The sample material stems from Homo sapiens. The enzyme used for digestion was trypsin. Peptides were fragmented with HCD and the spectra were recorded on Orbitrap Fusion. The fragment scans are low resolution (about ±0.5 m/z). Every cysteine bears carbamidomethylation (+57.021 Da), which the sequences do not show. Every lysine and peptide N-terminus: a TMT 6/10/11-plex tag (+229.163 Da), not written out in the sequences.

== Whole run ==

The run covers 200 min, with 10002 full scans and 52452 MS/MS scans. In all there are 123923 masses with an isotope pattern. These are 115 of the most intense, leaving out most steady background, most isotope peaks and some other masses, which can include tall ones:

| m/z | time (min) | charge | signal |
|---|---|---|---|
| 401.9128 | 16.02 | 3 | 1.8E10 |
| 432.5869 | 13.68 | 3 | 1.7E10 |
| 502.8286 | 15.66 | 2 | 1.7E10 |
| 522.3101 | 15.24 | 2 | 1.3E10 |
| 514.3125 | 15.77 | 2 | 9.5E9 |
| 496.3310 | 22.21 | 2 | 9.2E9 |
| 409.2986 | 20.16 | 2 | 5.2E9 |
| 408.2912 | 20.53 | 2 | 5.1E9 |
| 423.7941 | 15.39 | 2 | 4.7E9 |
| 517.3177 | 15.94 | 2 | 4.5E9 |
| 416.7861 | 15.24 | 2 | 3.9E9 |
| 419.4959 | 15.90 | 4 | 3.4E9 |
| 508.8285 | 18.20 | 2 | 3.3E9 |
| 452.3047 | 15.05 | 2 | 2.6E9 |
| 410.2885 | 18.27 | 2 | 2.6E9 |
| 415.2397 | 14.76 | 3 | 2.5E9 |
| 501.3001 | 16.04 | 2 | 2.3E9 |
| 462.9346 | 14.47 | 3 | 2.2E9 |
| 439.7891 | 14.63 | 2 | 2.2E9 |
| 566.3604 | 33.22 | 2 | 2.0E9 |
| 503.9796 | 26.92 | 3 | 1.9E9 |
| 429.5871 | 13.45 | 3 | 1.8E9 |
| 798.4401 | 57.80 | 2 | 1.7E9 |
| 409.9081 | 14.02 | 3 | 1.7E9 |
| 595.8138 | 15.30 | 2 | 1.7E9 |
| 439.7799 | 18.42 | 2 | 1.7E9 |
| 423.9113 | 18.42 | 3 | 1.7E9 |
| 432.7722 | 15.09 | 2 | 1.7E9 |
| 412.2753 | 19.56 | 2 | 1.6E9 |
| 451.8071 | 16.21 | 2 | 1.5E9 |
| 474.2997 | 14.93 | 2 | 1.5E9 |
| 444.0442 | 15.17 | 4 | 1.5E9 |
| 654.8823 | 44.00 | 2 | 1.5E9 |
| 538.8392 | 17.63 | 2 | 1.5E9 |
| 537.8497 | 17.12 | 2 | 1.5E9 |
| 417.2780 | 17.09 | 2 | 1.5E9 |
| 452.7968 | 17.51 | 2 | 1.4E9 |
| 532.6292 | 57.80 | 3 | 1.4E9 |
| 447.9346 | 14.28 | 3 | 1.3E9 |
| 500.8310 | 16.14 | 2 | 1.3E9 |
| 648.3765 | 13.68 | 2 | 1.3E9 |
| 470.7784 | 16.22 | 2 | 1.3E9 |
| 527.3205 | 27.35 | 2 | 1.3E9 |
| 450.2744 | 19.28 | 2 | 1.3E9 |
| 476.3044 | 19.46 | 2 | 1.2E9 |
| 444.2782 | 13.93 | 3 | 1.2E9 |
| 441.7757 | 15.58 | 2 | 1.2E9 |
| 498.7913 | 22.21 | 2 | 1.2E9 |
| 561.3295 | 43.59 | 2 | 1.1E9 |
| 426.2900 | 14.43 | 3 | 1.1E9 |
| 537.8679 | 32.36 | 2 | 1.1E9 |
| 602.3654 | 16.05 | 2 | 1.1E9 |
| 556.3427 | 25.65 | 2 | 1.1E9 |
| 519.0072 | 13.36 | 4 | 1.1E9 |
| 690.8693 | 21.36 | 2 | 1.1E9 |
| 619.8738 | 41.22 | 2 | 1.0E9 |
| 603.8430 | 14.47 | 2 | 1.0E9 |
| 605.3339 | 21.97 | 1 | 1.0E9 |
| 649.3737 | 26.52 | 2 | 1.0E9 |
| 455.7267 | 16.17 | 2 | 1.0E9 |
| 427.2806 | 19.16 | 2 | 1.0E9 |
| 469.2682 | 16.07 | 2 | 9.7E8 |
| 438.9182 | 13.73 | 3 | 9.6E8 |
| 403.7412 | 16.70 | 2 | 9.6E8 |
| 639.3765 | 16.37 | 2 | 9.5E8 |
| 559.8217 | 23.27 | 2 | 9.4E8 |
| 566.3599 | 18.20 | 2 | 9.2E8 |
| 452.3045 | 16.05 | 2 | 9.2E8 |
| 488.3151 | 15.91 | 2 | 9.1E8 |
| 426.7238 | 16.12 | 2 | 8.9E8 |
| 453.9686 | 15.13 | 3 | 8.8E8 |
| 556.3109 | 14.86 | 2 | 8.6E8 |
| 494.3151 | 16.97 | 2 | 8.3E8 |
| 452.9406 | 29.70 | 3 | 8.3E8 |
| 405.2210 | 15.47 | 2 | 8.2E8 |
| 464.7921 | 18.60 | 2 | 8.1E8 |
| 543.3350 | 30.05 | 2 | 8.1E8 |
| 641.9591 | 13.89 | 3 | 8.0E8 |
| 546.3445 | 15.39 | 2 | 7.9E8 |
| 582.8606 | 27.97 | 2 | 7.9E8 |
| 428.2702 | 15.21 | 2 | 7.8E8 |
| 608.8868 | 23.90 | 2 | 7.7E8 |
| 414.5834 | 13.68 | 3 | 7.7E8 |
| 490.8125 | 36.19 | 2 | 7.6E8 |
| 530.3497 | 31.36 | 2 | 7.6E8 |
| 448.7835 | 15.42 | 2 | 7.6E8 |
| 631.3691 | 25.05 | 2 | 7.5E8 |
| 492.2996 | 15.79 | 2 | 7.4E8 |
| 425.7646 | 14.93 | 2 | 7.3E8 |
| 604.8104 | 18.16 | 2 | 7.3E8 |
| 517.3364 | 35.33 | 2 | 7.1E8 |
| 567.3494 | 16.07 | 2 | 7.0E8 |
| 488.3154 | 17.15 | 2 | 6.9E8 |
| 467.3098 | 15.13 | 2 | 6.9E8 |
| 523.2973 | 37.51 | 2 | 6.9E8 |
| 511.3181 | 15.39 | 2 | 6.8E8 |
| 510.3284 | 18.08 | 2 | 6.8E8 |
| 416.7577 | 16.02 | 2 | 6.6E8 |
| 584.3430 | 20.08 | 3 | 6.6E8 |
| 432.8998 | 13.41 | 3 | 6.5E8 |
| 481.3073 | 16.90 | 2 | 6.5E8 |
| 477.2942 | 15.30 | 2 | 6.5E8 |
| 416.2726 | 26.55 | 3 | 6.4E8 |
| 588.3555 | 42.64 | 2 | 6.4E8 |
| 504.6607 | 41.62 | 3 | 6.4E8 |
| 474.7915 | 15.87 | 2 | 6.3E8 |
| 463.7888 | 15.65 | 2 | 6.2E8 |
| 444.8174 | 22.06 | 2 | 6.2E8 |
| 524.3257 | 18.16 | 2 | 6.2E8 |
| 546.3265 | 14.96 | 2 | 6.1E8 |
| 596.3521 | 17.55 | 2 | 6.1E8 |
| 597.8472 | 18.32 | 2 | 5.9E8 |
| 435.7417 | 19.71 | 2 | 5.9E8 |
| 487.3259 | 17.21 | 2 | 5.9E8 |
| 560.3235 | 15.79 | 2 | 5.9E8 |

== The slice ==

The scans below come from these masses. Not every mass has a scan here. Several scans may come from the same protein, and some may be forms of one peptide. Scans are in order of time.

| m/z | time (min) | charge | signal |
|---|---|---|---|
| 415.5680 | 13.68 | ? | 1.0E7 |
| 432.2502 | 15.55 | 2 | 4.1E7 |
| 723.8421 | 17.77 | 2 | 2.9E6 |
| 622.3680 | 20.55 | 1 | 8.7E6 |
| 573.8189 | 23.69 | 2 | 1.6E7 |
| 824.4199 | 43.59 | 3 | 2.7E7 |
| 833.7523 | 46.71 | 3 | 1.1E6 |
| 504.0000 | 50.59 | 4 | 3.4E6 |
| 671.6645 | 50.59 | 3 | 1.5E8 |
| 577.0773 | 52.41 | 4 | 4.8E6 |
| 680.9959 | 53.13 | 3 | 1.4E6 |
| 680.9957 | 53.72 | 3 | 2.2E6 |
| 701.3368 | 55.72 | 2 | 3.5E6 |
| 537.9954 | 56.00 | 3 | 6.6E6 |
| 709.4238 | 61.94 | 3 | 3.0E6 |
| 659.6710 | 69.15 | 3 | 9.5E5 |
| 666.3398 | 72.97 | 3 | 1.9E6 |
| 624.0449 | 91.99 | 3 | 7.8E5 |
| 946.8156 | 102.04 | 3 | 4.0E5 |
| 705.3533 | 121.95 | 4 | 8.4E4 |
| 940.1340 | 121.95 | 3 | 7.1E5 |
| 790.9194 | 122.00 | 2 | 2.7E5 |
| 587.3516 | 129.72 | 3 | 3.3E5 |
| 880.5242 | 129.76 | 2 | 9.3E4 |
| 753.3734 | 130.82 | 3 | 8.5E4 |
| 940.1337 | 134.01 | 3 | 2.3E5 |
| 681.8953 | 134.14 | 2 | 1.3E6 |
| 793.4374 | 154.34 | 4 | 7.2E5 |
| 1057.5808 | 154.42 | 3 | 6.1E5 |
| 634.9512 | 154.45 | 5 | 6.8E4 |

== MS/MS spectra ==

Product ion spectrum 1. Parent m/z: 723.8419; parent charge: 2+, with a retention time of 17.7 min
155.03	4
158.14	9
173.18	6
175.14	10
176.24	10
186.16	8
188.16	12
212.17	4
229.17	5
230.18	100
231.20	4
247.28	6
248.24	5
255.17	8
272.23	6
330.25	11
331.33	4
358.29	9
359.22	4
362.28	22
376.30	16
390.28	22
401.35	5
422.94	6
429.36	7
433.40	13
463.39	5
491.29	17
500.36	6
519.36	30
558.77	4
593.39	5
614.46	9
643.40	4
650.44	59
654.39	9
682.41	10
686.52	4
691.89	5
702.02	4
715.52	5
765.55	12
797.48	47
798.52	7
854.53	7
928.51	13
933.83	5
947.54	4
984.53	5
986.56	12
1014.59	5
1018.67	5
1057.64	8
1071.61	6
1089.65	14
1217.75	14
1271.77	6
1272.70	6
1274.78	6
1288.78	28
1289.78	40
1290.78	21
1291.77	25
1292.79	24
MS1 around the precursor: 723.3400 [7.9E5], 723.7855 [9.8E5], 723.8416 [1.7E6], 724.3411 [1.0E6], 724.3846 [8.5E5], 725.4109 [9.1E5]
Best candidate: CEYDGCGK
Posterior probability: 0.99
Ions assigned: 376.30 [y1+]; 433.40 [y2+]; 593.39 [y3+]; 650.44 [y4+]; 765.55 [y5+]; 928.51 [y6+]; 1057.64 [y7+]; 390.28 [b1+]; 519.36 [b2+]; 682.41 [b3+]; 797.48 [b4+]; 854.53 [b5+]; 1014.59 [b6+]; 1071.61 [b7+]; 358.29 [y1-H2O+]; 362.28 [a1+]; 491.29 [a2+]; 654.39 [a3+]; 798.52 [b4+ 13C]

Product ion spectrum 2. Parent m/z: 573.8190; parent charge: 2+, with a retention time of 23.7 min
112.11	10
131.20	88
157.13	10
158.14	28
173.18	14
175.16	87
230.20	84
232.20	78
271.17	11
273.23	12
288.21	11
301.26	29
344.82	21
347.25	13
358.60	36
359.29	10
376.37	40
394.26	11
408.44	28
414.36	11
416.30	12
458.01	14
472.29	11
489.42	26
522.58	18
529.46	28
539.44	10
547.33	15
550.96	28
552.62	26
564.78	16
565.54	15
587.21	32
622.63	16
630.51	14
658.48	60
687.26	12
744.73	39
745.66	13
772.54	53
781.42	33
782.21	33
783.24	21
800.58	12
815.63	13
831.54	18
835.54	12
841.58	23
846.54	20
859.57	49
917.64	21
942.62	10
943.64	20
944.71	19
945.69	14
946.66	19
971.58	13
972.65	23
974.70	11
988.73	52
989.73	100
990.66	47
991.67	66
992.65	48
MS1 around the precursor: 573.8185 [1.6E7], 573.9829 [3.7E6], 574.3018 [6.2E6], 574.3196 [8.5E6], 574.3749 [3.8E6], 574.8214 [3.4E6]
Best candidate: DDGTLQLR
Posterior probability: 0.99
Ions assigned: 175.16 [y1+]; 288.21 [y2+]; 416.30 [y3+]; 529.46 [y4+]; 630.51 [y5+]; 859.57 [b6+]; 972.65 [b7+]; 157.13 [y1-H2O+]; 158.14 [y1-NH3+]; 271.17 [y2-NH3+]; 841.58 [b6-H2O+]; 489.42 [a3+]; 564.78 [p-H2O++]

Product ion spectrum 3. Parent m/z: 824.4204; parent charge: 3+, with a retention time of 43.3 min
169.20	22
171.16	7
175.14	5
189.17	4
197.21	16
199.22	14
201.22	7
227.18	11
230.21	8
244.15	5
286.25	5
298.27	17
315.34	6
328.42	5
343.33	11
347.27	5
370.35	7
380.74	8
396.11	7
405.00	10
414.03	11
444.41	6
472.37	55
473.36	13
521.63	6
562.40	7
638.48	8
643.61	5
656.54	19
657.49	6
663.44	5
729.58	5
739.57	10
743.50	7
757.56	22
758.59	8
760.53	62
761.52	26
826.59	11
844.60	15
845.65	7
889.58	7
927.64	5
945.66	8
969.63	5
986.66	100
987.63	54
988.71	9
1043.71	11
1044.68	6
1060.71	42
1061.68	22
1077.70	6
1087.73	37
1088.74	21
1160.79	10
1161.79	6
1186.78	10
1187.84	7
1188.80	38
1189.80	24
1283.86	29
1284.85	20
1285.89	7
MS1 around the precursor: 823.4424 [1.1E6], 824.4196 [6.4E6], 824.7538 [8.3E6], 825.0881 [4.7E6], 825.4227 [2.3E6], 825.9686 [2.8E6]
Best candidate: LEPSTSTDQPVTPEPTSQATR
Posterior probability: 0.99
Ions assigned: 175.14 [y1+]; 347.27 [y3+]; 562.40 [y5+]; 663.44 [y6+]; 760.53 [y7+]; 889.58 [y8+]; 986.66 [y9+]; 1087.73 [y10+]; 1186.78 [y11+]; 1283.86 [y12+]; 343.33 [b1+]; 472.37 [b2+]; 656.54 [b4+]; 757.56 [b5+]; 844.60 [b6+]; 945.66 [b7+]; 1060.71 [b8+]; 1188.80 [b9+]; 643.61 [b10++]; 969.63 [y9-NH3+]; 638.48 [b4-H2O+]; 739.57 [b5-H2O+]; 826.59 [b6-H2O+]; 927.64 [b7-H2O+]; 315.34 [a1+]; 444.41 [a2+]; 729.58 [a5+]; 1160.79 [a9+]; 473.36 [b2+ 13C]; 657.49 [b4+ 13C]; 758.59 [b5+ 13C]; 761.52 [y7+ 13C]; 845.65 [b6+ 13C]; 987.63 [y9+ 13C]; 1061.68 [b8+ 13C]; 1088.74 [y10+ 13C]; 1187.84 [y11+ 13C]; 1189.80 [b9+ 13C]; 1284.85 [y12+ 13C]

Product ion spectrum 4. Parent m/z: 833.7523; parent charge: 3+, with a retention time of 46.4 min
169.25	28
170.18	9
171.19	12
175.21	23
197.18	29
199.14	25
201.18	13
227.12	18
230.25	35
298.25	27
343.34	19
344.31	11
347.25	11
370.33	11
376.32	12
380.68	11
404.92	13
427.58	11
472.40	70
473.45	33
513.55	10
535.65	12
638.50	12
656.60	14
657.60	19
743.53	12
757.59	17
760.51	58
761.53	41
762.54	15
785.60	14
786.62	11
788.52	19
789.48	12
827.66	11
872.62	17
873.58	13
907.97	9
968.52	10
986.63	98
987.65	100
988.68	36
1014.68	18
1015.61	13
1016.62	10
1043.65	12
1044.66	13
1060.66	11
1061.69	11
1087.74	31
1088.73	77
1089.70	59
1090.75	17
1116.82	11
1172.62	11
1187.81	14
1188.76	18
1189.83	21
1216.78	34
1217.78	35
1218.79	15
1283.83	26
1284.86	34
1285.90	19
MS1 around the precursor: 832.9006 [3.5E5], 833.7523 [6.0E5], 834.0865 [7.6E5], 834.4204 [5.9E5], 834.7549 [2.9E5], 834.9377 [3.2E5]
Best candidate: LEPSTS[Formyl]TDQPVTPEPTSQATR
Posterior probability: 0.50
Alternatives: LEPST[Formyl]STDQPVTPEPTSQATR (confidence 0.25); LEPSTST[Formyl]DQPVTPEPTSQATR (confidence 0.05); something else (confidence 0.20)
The peaks do not settle the modification site.
Ions assigned under the best match: 175.21 [y1+]; 347.25 [y3+]; 760.51 [y7+]; 986.63 [y9+]; 1087.74 [y10+]; 1283.83 [y12+]; 1014.68 [y19++]; 343.34 [b1+]; 472.40 [b2+]; 656.60 [b4+]; 757.59 [b5+]; 872.62 [b6+]; 1088.73 [b8+]; 1216.78 [b9+]; 657.60 [b10++]; 743.53 [y7-NH3+]; 638.50 [b4-H2O+]; 1060.66 [a8+]; 1188.76 [a9+]; 1089.70 [b8+ 13C]

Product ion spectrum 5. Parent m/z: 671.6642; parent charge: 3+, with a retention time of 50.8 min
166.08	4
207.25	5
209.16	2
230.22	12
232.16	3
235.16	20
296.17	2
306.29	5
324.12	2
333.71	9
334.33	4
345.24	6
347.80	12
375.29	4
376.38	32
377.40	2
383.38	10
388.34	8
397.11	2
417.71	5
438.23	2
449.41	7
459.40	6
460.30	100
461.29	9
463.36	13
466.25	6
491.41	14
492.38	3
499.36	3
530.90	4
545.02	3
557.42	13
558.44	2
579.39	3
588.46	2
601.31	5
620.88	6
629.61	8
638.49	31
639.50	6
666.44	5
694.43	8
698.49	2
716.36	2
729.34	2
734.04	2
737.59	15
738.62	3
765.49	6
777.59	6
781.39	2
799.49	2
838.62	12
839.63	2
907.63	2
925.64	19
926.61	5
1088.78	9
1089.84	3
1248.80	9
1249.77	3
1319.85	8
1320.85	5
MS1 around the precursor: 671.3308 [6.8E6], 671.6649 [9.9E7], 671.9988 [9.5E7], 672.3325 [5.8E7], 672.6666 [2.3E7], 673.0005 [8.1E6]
Best candidate: DDPHACYSTVFDK
Posterior probability: 0.99
Ions assigned: 376.38 [y1+]; 491.41 [y2+]; 638.49 [y3+]; 737.59 [y4+]; 838.62 [y5+]; 925.64 [y6+]; 1088.78 [y7+]; 1248.80 [y8+]; 1319.85 [y9+]; 777.59 [y11++]; 345.24 [b1+]; 460.30 [b2+]; 557.42 [b3+]; 694.43 [b4+]; 347.80 [b4++]; 765.49 [b5+]; 383.38 [b5++]; 579.39 [b8-H2O++]; 463.36 [b6++ or y6++]; 377.40 [y1+ 13C]; 461.29 [b2+ 13C]; 492.38 [y2+ 13C]; 558.44 [b3+ 13C]; 639.50 [y3+ 13C]; 738.62 [y4+ 13C]; 839.63 [y5+ 13C]; 926.61 [y6+ 13C]; 1089.84 [y7+ 13C]; 1249.77 [y8+ 13C]; 1320.85 [y9+ 13C]

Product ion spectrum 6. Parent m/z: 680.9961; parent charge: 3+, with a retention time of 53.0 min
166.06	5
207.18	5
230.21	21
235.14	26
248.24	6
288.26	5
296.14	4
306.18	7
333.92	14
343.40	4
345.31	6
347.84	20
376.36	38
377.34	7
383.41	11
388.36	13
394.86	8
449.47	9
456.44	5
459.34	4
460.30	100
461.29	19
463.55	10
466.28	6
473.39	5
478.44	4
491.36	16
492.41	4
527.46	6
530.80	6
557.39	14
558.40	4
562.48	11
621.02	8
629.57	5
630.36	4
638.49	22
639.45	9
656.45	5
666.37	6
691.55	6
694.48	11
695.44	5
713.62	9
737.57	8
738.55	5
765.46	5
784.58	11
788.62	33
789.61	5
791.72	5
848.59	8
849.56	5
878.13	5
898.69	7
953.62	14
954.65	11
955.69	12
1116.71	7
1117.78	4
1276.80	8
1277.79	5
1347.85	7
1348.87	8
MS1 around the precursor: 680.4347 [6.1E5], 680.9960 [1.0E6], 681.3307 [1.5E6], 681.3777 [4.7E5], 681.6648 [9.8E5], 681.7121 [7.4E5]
Relative to scan 5, the neutral mass is about 28.00 Da heavier. Recurring here: that scan's b4+, b4++, b5+, b5++, y1+, y2+, y3+ and y4+. Shifted by that mass, divided by the ion's charge: that scan's y6+ to 953.62, y7+ to 1116.71, y8+ to 1276.80, y9+ to 1347.85, y11++ to 791.72.
Best candidate: DDPHACYS[Formyl]TVFDK
Posterior probability: 0.60
Alternatives: DDPHACYST[Formyl]VFDK (confidence 0.30)
The peaks do not settle the modification site.
Ions assigned under the best match: 376.36 [y1+]; 491.36 [y2+]; 638.49 [y3+]; 737.57 [y4+]; 953.62 [y6+]; 1116.71 [y7+]; 1276.80 [y8+]; 1347.85 [y9+]; 791.72 [y11++]; 345.31 [b1+]; 460.30 [b2+]; 557.39 [b3+]; 694.48 [b4+]; 347.84 [b4++]; 765.46 [b5+]; 383.41 [b5++]; 463.55 [b6++]; 473.39 [y2-H2O+]; 377.34 [y1+ 13C]; 461.29 [b2+ 13C]; 492.41 [y2+ 13C]; 558.40 [b3+ 13C]; 639.45 [y3+ 13C]; 695.44 [b4+ 13C]; 738.55 [y4+ 13C]; 954.65 [y6+ 13C]; 1117.78 [y7+ 13C]; 1277.79 [y8+ 13C]

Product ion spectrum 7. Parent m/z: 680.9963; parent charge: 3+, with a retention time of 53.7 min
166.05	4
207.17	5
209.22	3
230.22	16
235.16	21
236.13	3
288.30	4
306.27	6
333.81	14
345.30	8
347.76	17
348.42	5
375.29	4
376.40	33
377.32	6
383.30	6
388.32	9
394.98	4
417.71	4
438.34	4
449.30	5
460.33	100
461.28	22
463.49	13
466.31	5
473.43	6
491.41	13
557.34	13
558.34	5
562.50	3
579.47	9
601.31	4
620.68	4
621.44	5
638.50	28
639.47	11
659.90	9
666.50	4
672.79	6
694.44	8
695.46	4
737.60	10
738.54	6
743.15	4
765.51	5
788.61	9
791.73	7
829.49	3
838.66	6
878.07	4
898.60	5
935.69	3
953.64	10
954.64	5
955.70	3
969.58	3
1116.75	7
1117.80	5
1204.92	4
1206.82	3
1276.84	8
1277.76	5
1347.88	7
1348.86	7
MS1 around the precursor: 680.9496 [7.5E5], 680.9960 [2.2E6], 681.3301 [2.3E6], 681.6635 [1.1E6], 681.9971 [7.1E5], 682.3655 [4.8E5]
Relative to scan 5, the neutral mass is about 28.00 Da heavier. The peaks in common include scan 5's b4++, b5+, b5++, y1+, y2+, y3+, y4+ and y5+. Moved by the same mass, divided by the ion's charge: that scan's y6+ to 953.64, y7+ to 1116.75, y8+ to 1276.84, y9+ to 1347.88, y11++ to 791.73.
Best candidate: DDPHACYS[Formyl]TVFDK
Posterior probability: 0.80
Alternatives: DDPHACYST[Formyl]VFDK (confidence 0.10)
The peaks do not settle the modification site.
Ions assigned under the best match: 376.40 [y1+]; 491.41 [y2+]; 638.50 [y3+]; 737.60 [y4+]; 838.66 [y5+]; 953.64 [y6+]; 1116.75 [y7+]; 1276.84 [y8+]; 1347.88 [y9+]; 743.15 [y10++]; 791.73 [y11++]; 345.30 [b1+]; 460.33 [b2+]; 557.34 [b3+]; 694.44 [b4+]; 347.76 [b4++]; 765.51 [b5+]; 383.30 [b5++]; 463.49 [b6++]; 473.43 [y2-H2O+]; 621.44 [y3-NH3+]; 377.32 [y1+ 13C]; 461.28 [b2+ 13C]; 558.34 [b3+ 13C]; 639.47 [y3+ 13C]; 695.46 [b4+ 13C]; 738.54 [y4+ 13C]; 954.64 [y6+ 13C]; 1117.80 [y7+ 13C]; 1277.76 [y8+ 13C]; 1348.86 [y9+ 13C]

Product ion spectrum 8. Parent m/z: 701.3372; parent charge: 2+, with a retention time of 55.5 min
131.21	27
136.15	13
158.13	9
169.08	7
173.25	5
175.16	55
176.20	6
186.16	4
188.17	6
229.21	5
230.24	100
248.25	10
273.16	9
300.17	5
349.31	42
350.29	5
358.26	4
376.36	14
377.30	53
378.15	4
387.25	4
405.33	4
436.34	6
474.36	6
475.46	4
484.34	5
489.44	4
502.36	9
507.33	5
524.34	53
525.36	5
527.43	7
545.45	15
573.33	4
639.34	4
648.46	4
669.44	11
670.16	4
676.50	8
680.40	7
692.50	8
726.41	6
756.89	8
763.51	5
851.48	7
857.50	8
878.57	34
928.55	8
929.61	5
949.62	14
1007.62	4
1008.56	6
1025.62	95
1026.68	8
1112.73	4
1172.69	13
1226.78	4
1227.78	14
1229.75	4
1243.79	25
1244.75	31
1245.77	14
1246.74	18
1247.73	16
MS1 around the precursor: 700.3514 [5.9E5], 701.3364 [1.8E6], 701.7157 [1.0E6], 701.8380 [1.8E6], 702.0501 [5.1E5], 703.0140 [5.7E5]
Best candidate: FPAMSDAYDR
Posterior probability: 0.99
Ions assigned: 175.16 [y1+]; 524.34 [y4+]; 639.34 [y5+]; 726.41 [y6+]; 857.50 [y7+]; 928.55 [y8+]; 1025.62 [y9+]; 377.30 [b1+]; 474.36 [b2+]; 545.45 [b3+]; 676.50 [b4+]; 763.51 [b5+]; 878.57 [b6+]; 949.62 [b7+]; 1112.73 [b8+]; 1227.78 [b9+]; 158.13 [y1-NH3+]; 273.16 [y2-NH3+]; 436.34 [y3-NH3+]; 507.33 [y4-NH3+]; 1007.62 [y9-H2O+]; 1008.56 [y9-NH3+]; 527.43 [b3-H2O+]; 349.31 [a1+]; 648.46 [a4+]; 692.50 [p-H2O++]; 136.15 [imm. Y]; 378.15 [b1+ 13C]; 525.36 [y4+ 13C]; 929.61 [y8+ 13C]; 1026.68 [y9+ 13C]

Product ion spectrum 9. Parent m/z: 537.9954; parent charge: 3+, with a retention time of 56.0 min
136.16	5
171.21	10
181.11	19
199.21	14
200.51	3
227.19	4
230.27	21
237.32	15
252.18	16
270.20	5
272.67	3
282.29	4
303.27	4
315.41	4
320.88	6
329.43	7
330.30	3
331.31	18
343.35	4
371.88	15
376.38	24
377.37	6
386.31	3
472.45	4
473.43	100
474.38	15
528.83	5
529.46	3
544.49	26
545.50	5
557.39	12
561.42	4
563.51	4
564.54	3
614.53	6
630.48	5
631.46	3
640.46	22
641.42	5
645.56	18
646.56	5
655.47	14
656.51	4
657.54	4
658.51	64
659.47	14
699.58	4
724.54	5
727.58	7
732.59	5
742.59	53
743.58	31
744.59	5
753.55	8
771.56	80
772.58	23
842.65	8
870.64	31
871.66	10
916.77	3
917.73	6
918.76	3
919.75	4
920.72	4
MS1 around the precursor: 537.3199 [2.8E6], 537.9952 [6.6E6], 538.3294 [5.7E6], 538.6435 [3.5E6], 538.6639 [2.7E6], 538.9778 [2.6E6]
Best candidate: TPETLVPTAPK
Posterior probability: 0.99
Ions assigned: 376.38 [y1+]; 473.43 [y2+]; 237.32 [y2++]; 544.49 [y3+]; 645.56 [y4+]; 742.59 [y5+]; 371.88 [y5++]; 331.31 [b1+]; 557.39 [b3+]; 658.51 [b4+]; 771.56 [b5+]; 386.31 [b5++]; 870.64 [b6+]; 724.54 [y5-H2O+]; 640.46 [b4-H2O+]; 753.55 [b5-H2O+]; 303.27 [a1+]; 529.46 [a3+]; 630.48 [a4+]; 474.38 [y2+ 13C]; 545.50 [y3+ 13C]; 646.56 [y4+ 13C]; 659.47 [b4+ 13C]; 743.58 [y5+ 13C]; 772.58 [b5+ 13C]; 871.66 [b6+ 13C]

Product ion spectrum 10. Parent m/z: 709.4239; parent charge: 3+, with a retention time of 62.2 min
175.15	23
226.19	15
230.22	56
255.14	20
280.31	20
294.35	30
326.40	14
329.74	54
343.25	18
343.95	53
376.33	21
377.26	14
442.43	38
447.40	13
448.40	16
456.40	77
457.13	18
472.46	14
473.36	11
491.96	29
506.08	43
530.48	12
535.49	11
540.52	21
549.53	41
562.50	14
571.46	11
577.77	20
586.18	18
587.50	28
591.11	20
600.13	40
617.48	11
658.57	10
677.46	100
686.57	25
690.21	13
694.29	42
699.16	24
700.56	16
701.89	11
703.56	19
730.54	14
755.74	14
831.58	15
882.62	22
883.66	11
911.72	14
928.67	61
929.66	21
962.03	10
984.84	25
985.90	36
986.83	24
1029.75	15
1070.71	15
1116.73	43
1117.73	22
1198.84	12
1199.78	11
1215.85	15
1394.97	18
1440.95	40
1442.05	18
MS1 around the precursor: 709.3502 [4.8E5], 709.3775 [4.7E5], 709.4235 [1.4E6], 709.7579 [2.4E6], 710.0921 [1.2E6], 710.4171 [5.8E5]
Best candidate: KVPQVSTPTLVEVS[Formyl]R
Posterior probability: 0.65
Alternatives: something else (confidence 0.35)
Ions assigned: 175.15 [y1+]; 617.48 [y5+]; 730.54 [y6+]; 831.58 [y7+]; 928.67 [y8+]; 1029.75 [y9+]; 1116.73 [y10+]; 1215.85 [y11+]; 1440.95 [y13+]; 587.50 [b1+]; 294.35 [b1++]; 686.57 [b2+]; 343.95 [b2++]; 911.72 [b4+]; 456.40 [b4++]; 506.08 [b5++]; 549.53 [b6++]; 1198.84 [b7+]; 600.13 [b7++]; 699.16 [b9++]; 591.11 [b7-H2O++]; 690.21 [b9-H2O++]; 658.57 [a2+]; 755.74 [b10++ or a3+]; 703.56 [p-H2O+++]; 929.66 [y8+ 13C]; 1117.73 [y10+ 13C]; 1199.78 [b7+ 13C]; 1442.05 [y13+ 13C]

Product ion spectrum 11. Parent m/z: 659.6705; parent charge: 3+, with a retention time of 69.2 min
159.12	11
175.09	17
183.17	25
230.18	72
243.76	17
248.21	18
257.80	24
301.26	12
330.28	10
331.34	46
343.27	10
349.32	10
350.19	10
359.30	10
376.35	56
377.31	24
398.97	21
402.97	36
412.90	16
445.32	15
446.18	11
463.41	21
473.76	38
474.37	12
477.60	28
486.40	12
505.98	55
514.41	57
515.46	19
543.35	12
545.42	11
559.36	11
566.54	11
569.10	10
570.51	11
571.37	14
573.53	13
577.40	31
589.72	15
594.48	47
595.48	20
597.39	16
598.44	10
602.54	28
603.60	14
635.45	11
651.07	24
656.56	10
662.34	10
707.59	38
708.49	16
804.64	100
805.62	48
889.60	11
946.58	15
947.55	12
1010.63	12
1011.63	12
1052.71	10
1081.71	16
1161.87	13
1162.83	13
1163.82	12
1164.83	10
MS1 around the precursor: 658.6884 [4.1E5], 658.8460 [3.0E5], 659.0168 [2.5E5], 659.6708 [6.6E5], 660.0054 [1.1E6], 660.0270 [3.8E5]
Best candidate: FHM[Oxidation]YEGYPLW[Dioxidation]K
Posterior probability: 0.90
Ions assigned: 376.35 [y1+]; 594.48 [y2+]; 707.59 [y3+]; 804.64 [y4+]; 402.97 [y4++]; 577.40 [y7++]; 514.41 [b2+]; 257.80 [b2++]; 331.34 [b3++]; 412.90 [b4++]; 477.60 [b5++]; 1010.63 [b6+]; 505.98 [b6++]; 349.32 [a1+]; 486.40 [a2+]; 515.46 [b2+ 13C]; 595.48 [y2+ 13C]; 708.49 [y3+ 13C]; 805.62 [y4+ 13C]

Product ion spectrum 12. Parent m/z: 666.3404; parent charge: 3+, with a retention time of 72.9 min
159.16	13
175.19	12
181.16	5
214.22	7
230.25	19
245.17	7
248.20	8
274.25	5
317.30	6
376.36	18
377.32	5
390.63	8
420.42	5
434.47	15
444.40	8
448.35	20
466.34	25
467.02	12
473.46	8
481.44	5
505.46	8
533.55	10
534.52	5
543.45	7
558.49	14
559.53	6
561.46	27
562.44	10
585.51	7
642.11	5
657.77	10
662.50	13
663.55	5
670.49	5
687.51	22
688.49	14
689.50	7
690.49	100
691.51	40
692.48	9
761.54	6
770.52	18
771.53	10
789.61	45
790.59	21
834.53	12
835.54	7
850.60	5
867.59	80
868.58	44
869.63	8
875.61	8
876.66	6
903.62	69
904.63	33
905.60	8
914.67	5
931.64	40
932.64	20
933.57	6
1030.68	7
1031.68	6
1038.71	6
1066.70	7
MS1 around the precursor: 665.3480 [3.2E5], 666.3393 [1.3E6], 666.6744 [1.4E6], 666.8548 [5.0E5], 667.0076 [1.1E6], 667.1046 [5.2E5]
Best candidate: SMLEVNYPM[Oxidation]ENGIVR
Posterior probability: 0.99
Ions assigned: 175.19 [y1+]; 274.25 [y2+]; 444.40 [y4+]; 558.49 [y5+]; 687.51 [y6+]; 834.53 [y7+]; 931.64 [y8+]; 466.34 [y8++]; 317.30 [b1+]; 448.35 [b2+]; 561.46 [b3+]; 690.49 [b4+]; 789.61 [b5+]; 903.62 [b6+]; 1066.70 [b7+]; 670.49 [y6-NH3+]; 543.45 [b3-H2O+]; 420.42 [a2+]; 662.50 [a4+]; 761.54 [a5+]; 875.61 [a6+]; 559.53 [y5+ 13C]; 562.44 [b3+ 13C]; 691.51 [b4+ 13C]; 790.59 [b5+ 13C]; 835.54 [y7+ 13C]; 904.63 [b6+ 13C]; 932.64 [y8+ 13C]

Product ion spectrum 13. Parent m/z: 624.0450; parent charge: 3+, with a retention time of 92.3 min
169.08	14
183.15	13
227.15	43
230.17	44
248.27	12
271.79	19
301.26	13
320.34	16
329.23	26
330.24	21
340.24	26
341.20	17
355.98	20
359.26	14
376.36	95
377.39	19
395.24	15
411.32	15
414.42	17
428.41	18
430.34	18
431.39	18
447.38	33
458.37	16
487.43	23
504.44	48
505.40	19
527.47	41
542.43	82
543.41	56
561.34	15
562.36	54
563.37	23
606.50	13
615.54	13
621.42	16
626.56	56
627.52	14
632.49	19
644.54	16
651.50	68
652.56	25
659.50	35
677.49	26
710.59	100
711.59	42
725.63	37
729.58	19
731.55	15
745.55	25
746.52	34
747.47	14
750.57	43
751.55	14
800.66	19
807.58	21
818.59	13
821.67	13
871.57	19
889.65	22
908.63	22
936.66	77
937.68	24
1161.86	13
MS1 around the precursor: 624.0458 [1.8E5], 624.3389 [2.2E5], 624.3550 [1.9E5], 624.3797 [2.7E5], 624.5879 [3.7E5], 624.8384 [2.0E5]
Best candidate: LAQPAPELAVFQK
Posterior probability: 0.99
Ions assigned: 376.36 [y1+]; 504.44 [y2+]; 651.50 [y3+]; 750.57 [y4+]; 821.67 [y5+]; 411.32 [y5++]; 414.42 [b2+]; 542.43 [b3+]; 710.59 [b5+]; 807.58 [b6+]; 936.66 [b7+]; 487.43 [y2-NH3+]; 621.42 [b4-H2O+]; 377.39 [y1+ 13C]; 505.40 [y2+ 13C]; 652.56 [y3+ 13C]; 711.59 [b5+ 13C]; 751.55 [y4+ 13C]; 937.68 [b7+ 13C]

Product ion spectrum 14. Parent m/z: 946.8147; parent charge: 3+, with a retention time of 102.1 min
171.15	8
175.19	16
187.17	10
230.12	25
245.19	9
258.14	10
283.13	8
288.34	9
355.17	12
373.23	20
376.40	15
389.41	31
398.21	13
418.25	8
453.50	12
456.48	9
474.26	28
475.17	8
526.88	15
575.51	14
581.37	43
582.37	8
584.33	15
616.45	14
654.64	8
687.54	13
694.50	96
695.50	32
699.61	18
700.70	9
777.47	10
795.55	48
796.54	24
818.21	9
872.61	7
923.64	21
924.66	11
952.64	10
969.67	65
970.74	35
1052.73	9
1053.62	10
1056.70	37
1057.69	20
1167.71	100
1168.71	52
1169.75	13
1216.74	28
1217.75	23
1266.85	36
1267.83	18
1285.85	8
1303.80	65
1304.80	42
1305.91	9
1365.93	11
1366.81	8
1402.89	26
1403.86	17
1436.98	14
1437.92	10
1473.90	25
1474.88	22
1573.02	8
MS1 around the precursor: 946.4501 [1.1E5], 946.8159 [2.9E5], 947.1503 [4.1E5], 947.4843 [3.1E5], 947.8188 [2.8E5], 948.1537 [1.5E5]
Best candidate: GMYLTQEDVVAVSCSPNAANTILR
Posterior probability: 0.99
Ions assigned: 175.19 [y1+]; 288.34 [y2+]; 616.45 [y5+]; 687.54 [y6+]; 872.61 [y8+]; 969.67 [y9+]; 1056.70 [y10+]; 1216.74 [y11+]; 1303.80 [y12+]; 1402.89 [y13+]; 1473.90 [y14+]; 1573.02 [y15+]; 418.25 [b2+]; 581.37 [b3+]; 694.50 [b4+]; 795.55 [b5+]; 923.64 [b6+]; 1052.73 [b7+]; 526.88 [b7++]; 1167.71 [b8+]; 1266.85 [b9+]; 1365.93 [b10+]; 1436.98 [b11+]; 952.64 [y9-NH3+]; 777.47 [b5-H2O+]; 582.37 [b3+ 13C]; 695.50 [b4+ 13C]; 796.54 [b5+ 13C]; 924.66 [b6+ 13C]; 970.74 [y9+ 13C]; 1057.69 [y10+ 13C]; 1168.71 [b8+ 13C]; 1217.75 [y11+ 13C]; 1267.83 [b9+ 13C]; 1304.80 [y12+ 13C]; 1366.81 [b10+ 13C]; 1403.86 [y13+ 13C]; 1437.92 [b11+ 13C]; 1474.88 [y14+ 13C]

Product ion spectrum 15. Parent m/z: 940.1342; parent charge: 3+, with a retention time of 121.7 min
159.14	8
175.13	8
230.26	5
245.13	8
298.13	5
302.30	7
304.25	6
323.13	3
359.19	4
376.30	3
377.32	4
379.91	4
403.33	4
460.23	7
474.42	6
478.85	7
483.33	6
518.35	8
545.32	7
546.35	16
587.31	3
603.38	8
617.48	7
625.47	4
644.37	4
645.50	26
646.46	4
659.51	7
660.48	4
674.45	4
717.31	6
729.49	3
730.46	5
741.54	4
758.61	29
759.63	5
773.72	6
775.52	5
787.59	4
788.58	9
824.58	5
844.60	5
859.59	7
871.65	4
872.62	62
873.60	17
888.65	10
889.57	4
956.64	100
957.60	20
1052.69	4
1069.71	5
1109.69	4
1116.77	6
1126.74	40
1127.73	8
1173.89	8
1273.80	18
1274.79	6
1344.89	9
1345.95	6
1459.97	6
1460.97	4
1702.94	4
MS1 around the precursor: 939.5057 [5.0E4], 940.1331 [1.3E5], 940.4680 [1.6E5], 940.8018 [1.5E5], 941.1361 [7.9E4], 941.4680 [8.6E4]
Best candidate: GMQVINPM[Oxidation]GWDAFGLPAENAAVER
Posterior probability: 0.99
Ions assigned: 175.13 [y1+]; 304.25 [y2+]; 403.33 [y3+]; 474.42 [y4+]; 545.32 [y5+]; 659.51 [y6+]; 788.58 [y7+]; 859.59 [y8+]; 956.64 [y9+]; 478.85 [y9++]; 1069.71 [y10+]; 1126.74 [y11+]; 1273.80 [y12+]; 1344.89 [y13+]; 1459.97 [y14+]; 730.46 [y14++]; 1702.94 [y16+]; 546.35 [b3+]; 645.50 [b4+]; 758.61 [b5+]; 872.62 [b6+]; 1116.77 [b8+]; 773.72 [b12++]; 1052.69 [y10-NH3+]; 1109.69 [y11-NH3+]; 741.54 [b5-NH3+]; 518.35 [a3+]; 617.48 [a4+]; 844.60 [a6+]; 159.14 [imm. W]; 646.46 [b4+ 13C]; 660.48 [y6+ 13C]; 759.63 [b5+ 13C]; 873.60 [b6+ 13C]; 957.60 [y9+ 13C]; 1127.73 [y11+ 13C]; 1274.79 [y12+ 13C]; 1345.95 [y13+ 13C]; 1460.97 [y14+ 13C]

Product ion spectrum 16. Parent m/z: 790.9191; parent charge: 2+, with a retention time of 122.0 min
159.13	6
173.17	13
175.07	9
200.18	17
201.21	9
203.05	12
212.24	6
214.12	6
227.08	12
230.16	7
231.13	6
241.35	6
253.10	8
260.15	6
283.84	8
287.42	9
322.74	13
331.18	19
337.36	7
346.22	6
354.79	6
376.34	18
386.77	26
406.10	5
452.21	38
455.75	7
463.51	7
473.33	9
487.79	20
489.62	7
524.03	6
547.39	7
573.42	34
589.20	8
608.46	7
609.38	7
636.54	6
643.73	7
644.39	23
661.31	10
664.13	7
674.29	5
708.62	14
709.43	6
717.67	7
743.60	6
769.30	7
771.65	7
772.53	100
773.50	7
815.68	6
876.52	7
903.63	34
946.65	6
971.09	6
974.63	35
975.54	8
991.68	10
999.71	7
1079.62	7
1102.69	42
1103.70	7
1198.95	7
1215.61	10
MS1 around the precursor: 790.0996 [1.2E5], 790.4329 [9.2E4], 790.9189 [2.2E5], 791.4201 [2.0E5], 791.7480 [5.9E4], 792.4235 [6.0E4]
Best candidate: GNTAAQMAQILSF
Posterior probability: 0.99
Ions assigned: 253.10 [y2+]; 1079.62 [y10+]; 287.42 [b1+]; 573.42 [b4+]; 644.39 [b5+]; 772.53 [b6+]; 903.63 [b7+]; 974.63 [b8+]; 1102.69 [b9+]; 1215.61 [b10+]; 991.68 [y9-NH3+]; 946.65 [a8+]; 773.50 [b6+ 13C]; 975.54 [b8+ 13C]; 1103.70 [b9+ 13C]

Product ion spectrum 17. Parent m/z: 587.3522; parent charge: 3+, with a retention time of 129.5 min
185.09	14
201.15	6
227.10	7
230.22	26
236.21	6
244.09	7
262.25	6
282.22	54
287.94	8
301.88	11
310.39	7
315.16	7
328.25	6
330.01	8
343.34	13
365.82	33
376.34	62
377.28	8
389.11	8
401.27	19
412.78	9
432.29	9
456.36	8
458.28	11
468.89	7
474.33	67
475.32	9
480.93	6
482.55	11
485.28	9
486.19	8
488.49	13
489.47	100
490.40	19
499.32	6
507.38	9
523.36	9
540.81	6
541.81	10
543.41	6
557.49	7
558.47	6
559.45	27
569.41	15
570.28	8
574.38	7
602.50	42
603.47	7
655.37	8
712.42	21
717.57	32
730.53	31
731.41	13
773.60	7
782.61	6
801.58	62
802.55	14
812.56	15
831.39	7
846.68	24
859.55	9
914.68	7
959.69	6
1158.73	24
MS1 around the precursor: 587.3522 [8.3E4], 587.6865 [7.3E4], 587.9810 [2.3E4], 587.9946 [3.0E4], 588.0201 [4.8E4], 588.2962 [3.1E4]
Best candidate: MAGLQALEDIIK
Posterior probability: 0.99
Ions assigned: 376.34 [y1+]; 489.47 [y2+]; 717.57 [y4+]; 846.68 [y5+]; 959.69 [y6+]; 432.29 [b2+]; 730.53 [b5+]; 365.82 [b5++]; 801.58 [b6+]; 401.27 [b6++]; 914.68 [b7+]; 712.42 [b5-H2O+]; 301.88 [y3++ or b4++]; 602.50 [b4+ or y3+]; 1158.73 [b9+ or y8+]; 377.28 [y1+ 13C]; 490.40 [y2+ 13C]; 731.41 [b5+ 13C]; 802.55 [b6+ 13C]

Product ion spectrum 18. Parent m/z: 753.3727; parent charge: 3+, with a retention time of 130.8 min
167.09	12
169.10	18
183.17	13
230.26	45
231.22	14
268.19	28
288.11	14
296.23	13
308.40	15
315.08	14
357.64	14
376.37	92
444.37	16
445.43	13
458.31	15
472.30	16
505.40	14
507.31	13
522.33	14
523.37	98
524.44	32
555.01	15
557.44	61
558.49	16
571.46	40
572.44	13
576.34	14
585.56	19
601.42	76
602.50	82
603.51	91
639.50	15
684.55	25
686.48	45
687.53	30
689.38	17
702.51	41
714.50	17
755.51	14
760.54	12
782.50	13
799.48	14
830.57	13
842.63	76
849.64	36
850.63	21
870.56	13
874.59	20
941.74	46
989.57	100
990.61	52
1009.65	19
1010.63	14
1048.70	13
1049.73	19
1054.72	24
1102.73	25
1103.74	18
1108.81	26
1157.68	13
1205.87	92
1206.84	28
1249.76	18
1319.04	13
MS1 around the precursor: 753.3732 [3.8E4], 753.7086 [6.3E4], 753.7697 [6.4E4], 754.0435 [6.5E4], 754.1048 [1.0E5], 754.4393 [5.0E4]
Best candidate: NNLMGDDIFCYYFK
Posterior probability: 0.99
Ions assigned: 376.37 [y1+]; 523.37 [y2+]; 686.48 [y3+]; 849.64 [y4+]; 1009.65 [y5+]; 458.31 [b2+]; 571.46 [b3+]; 702.51 [b4+]; 874.59 [b6+]; 989.57 [b7+]; 1102.73 [b8+]; 1249.76 [b9+]; 941.74 [b13++]; 505.40 [y2-H2O+ or y5++]; 524.44 [y2+ 13C]; 572.44 [b3+ 13C]; 850.63 [y4+ 13C]; 990.61 [b7+ 13C]; 1010.63 [y5+ 13C]; 1103.74 [b8+ 13C]

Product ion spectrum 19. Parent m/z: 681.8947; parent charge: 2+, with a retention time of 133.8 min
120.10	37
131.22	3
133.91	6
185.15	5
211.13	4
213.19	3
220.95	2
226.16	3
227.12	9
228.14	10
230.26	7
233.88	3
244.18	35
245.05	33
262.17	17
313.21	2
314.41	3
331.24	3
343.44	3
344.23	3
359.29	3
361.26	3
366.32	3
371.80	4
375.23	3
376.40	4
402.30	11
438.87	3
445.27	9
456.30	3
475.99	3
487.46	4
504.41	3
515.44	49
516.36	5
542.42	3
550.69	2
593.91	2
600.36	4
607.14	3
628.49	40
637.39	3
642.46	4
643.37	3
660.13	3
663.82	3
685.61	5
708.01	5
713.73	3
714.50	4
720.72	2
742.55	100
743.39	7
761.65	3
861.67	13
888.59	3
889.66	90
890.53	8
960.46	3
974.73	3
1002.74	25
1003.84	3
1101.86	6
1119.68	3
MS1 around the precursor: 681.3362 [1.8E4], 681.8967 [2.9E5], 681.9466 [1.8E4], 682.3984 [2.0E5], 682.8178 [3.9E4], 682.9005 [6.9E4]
Best candidate: TALINFLVQD
Posterior probability: 0.99
Ions assigned: 262.17 [y2+]; 361.26 [y3+]; 331.24 [b1+]; 402.30 [b2+]; 515.44 [b3+]; 628.49 [b4+]; 742.55 [b5+]; 889.66 [b6+]; 1002.74 [b7+]; 1101.86 [b8+]; 244.18 [y2-H2O+]; 456.30 [y4-H2O+]; 487.46 [a3+]; 714.50 [a5+]; 861.67 [a6+]; 974.73 [a7+]; 120.10 [imm. F]; 516.36 [b3+ 13C]; 743.39 [b5+ 13C]; 890.53 [b6+ 13C]; 1003.84 [b7+ 13C]

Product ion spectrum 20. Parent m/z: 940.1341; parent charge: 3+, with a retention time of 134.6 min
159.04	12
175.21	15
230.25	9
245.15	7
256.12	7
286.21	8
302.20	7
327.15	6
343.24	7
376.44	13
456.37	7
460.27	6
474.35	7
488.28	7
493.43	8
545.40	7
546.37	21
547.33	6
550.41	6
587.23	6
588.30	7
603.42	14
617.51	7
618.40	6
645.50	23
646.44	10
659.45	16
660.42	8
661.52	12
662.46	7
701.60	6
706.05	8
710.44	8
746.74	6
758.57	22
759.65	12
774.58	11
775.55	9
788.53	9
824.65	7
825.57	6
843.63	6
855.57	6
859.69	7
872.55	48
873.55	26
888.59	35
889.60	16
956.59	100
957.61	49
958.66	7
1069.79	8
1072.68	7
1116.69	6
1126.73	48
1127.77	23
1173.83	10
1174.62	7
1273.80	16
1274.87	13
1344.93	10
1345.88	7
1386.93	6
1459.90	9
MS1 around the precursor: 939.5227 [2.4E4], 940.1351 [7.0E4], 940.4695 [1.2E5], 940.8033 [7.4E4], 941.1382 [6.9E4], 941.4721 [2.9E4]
Same precursor as scan 15, but 13 min later. Recurring here: scan 15's y7+, y8+, y9+, y10+, y11+, y12+, y13+ and y14+.
Best candidate: GMQVINPM[Oxidation]GWDAFGLPAENAAVER
Posterior probability: 0.99
Ions assigned: 175.21 [y1+]; 474.35 [y4+]; 545.40 [y5+]; 659.45 [y6+]; 788.53 [y7+]; 859.69 [y8+]; 956.59 [y9+]; 1069.79 [y10+]; 1126.73 [y11+]; 1273.80 [y12+]; 1344.93 [y13+]; 1459.90 [y14+]; 546.37 [b3+]; 645.50 [b4+]; 758.57 [b5+]; 872.55 [b6+]; 1116.69 [b8+]; 286.21 [y2-H2O+]; 456.37 [y4-H2O+]; 855.57 [b6-NH3+]; 617.51 [a4+]; 547.33 [b3+ 13C]; 646.44 [b4+ 13C]; 660.42 [y6+ 13C]; 759.65 [b5+ 13C]; 873.55 [b6+ 13C]; 957.61 [y9+ 13C]; 1127.77 [y11+ 13C]; 1274.87 [y12+ 13C]; 1345.88 [y13+ 13C]

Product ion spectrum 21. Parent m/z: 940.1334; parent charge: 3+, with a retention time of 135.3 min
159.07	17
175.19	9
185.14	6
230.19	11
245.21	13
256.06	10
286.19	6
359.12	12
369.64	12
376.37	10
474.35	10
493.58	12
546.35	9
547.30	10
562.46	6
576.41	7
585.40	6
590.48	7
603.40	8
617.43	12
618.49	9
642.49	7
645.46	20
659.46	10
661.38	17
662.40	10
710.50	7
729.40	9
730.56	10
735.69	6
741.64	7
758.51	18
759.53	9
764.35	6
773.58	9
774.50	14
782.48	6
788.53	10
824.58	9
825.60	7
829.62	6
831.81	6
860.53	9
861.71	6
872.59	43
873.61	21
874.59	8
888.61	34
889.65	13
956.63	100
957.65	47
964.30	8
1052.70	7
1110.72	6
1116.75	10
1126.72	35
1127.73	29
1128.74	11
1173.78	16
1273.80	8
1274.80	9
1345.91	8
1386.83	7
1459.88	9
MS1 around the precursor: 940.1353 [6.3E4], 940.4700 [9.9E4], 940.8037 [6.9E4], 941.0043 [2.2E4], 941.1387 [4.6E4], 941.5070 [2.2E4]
Same precursor as scan 20. A modification may sit on another residue here, which would move the fragments between the two sites. Shared peaks include scan 20's y1+, y4+, y6+, y7+, y9+, y11+, y12+ and y14+.
Best candidate: GM[Oxidation]QVINPMGWDAFGLPAENAAVER
Posterior probability: 0.65
Alternatives: GMQVINPM[Oxidation]GWDAFGLPAENAAVER (confidence 0.35)
The peaks do not settle the modification site.
Ions assigned under the best match: 175.19 [y1+]; 474.35 [y4+]; 659.46 [y6+]; 788.53 [y7+]; 956.63 [y9+]; 1126.72 [y11+]; 1273.80 [y12+]; 1459.88 [y14+]; 730.56 [y14++]; 562.46 [b3+]; 661.38 [b4+]; 774.50 [b5+]; 888.61 [b6+]; 493.58 [b7++]; 1116.75 [b8+]; 1173.78 [b9+]; 773.58 [b12++]; 286.19 [y2-H2O+]; 642.49 [y6-NH3+]; 1052.70 [y10-NH3+]; 159.07 [imm. W]; 662.40 [b4+ 13C]; 889.65 [b6+ 13C]; 957.65 [y9+ 13C]; 1127.73 [y11+ 13C]

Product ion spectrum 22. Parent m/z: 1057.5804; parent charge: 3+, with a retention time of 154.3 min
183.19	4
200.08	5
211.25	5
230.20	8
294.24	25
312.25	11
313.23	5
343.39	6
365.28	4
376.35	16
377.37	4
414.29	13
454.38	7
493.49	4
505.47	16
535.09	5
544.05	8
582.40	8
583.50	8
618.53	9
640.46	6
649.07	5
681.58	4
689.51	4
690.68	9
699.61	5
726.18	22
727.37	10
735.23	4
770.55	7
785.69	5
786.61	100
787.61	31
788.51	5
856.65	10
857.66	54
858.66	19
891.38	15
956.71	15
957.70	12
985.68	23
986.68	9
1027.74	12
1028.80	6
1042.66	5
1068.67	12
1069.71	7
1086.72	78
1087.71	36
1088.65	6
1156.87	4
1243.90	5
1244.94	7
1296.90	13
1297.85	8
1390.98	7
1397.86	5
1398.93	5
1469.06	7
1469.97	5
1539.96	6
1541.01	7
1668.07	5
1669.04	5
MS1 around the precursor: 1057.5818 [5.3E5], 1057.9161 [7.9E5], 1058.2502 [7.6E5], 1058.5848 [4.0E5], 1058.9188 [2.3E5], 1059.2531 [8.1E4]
Best candidate: LAPESEETPLTAAQLFSEAVAPAIEK
Posterior probability: 0.99
Ions assigned: 376.35 [y1+]; 505.47 [y2+]; 618.53 [y3+]; 689.51 [y4+]; 786.61 [y5+]; 857.66 [y6+]; 956.71 [y7+]; 1027.74 [y8+]; 1156.87 [y9+]; 1243.90 [y10+]; 1390.98 [y11+]; 343.39 [b1+]; 414.29 [b2+]; 640.46 [b4+]; 856.65 [b6+]; 1086.72 [b8+]; 1296.90 [b10+]; 1397.86 [b11+]; 1539.96 [b13+]; 770.55 [b13++]; 1668.07 [b14+]; 891.38 [b15++]; 493.49 [b3-H2O+]; 1068.67 [b8-H2O+]; 985.68 [b7+ or y17-H2O++]; 377.37 [y1+ 13C]; 787.61 [y5+ 13C]; 858.66 [y6+ 13C]; 1028.80 [y8+ 13C]; 1069.71 [b8-H2O+ 13C]; 1087.71 [b8+ 13C]; 1297.85 [b10+ 13C]; 1398.93 [b11+ 13C]; 1541.01 [b13+ 13C]; 1669.04 [b14+ 13C]

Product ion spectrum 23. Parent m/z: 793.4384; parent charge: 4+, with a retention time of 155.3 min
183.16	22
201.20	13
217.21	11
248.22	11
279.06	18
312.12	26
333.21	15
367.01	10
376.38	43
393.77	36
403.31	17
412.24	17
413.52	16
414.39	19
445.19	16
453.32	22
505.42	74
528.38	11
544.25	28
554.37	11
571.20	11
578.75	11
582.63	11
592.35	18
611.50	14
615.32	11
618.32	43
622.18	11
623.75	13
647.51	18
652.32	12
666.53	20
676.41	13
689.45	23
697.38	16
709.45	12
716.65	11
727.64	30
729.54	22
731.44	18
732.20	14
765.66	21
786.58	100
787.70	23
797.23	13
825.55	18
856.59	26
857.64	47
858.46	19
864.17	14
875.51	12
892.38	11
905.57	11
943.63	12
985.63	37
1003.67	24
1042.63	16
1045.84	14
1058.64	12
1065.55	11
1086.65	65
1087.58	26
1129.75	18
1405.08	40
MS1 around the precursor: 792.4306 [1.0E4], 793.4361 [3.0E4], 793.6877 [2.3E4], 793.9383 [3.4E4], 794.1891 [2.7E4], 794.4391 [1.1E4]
The same neutral mass as scan 22, in a different charge state. Shared peaks include that scan's b6+, b8+, y1+, y2+, y3+, y4+, y5+ and y6+.
Best candidate: LAPESEETPLTAAQLFSEAVAPAIEK
Posterior probability: 0.99
Ions assigned: 376.38 [y1+]; 505.42 [y2+]; 618.32 [y3+]; 689.45 [y4+]; 786.58 [y5+]; 393.77 [y5++]; 857.64 [y6+]; 414.39 [b2+]; 727.64 [b5+]; 856.59 [b6+]; 985.63 [b7+]; 1086.65 [b8+]; 709.45 [b5-H2O+]; 825.55 [b14-H2O++]; 1058.64 [a8+]; 787.70 [y5+ 13C]; 858.46 [y6+ 13C]; 1087.58 [b8+ 13C]

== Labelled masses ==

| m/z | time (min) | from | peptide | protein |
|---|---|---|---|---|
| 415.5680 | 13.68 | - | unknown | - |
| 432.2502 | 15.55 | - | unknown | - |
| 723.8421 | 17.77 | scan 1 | CEYDGCGK | ZNF143 |
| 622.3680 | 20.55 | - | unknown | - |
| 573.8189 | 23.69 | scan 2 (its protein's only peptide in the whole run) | DDGTLQLR | CNTNAP1 (rests on one peptide) |
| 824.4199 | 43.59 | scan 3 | LEPSTSTDQPVTPEPTSQATR | MDC1 |
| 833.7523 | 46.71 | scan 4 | LEPSTS[Formyl]TDQPVTPEPTSQATR (site uncertain) | MDC1 |
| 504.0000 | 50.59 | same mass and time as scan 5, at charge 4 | DDPHACYSTVFDK | ALB of Bos taurus, a contaminant |
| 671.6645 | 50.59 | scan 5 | DDPHACYSTVFDK | ALB of Bos taurus, a contaminant |
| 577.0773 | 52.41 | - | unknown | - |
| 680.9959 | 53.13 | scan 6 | DDPHACYS[Formyl]TVFDK (site uncertain) | ALB of Bos taurus, a contaminant |
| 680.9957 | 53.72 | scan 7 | DDPHACYS[Formyl]TVFDK (site uncertain) | ALB of Bos taurus, a contaminant |
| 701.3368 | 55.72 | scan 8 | FPAMSDAYDR | PNP |
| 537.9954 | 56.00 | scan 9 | TPETLVPTAPK | MDC1 |
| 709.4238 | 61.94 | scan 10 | KVPQVSTPTLVEVS[Formyl]R (uncertain) | ALB of Bos taurus, a contaminant, if the peptide is right |
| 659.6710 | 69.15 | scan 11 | FHM[Oxidation]YEGYPLW[Dioxidation]K | PNP |
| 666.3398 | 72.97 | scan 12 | SMLEVNYPM[Oxidation]ENGIVR | ACTR2 |
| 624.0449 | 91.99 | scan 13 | LAQPAPELAVFQK | OFD1 |
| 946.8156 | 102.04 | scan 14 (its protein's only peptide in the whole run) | GMYLTQEDVVAVSCSPNAANTILR | RCOR3 (rests on one peptide) |
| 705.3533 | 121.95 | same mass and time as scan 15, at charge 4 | GMQVINPM[Oxidation]GWDAFGLPAENAAVER | LARS2 |
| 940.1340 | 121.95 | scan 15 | GMQVINPM[Oxidation]GWDAFGLPAENAAVER | LARS2 |
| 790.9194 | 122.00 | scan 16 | GNTAAQMAQILSF | SERPINB6 |
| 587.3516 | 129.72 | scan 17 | MAGLQALEDIIK | HEATR5B |
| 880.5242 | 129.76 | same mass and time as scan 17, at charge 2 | MAGLQALEDIIK | HEATR5B |
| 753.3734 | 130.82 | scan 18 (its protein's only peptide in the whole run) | NNLMGDDIFCYYFK | POGLUT2 (rests on one peptide) |
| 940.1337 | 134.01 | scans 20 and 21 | GMQVINPM[Oxidation]GWDAFGLPAENAAVER | LARS2 |
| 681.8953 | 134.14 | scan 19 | TALINFLVQD | LARS2 |
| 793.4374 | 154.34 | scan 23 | LAPESEETPLTAAQLFSEAVAPAIEK | MRPL41 |
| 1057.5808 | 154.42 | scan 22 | LAPESEETPLTAAQLFSEAVAPAIEK | MRPL41 |
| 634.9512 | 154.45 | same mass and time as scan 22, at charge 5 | LAPESEETPLTAAQLFSEAVAPAIEK | MRPL41 |

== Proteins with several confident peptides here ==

- Scans 3, 4 and 9: 2 peptides of Mediator of DNA damage checkpoint protein 1 (MDC1, Q14676). These scans cover residues 1403-1434 of its 2089 residues.
- Scans 8 and 11: 2 peptides of Purine nucleoside phosphorylase (PNP, P00491). These scans cover residues 85-95 and 159-168 of its 289 residues.
- Scans 15, 19, 20 and 21: 2 peptides of Leucine--tRNA ligase, mitochondrial (LARS2, Q15031). These scans cover residues 119-142 and 894-903 of its 903 residues.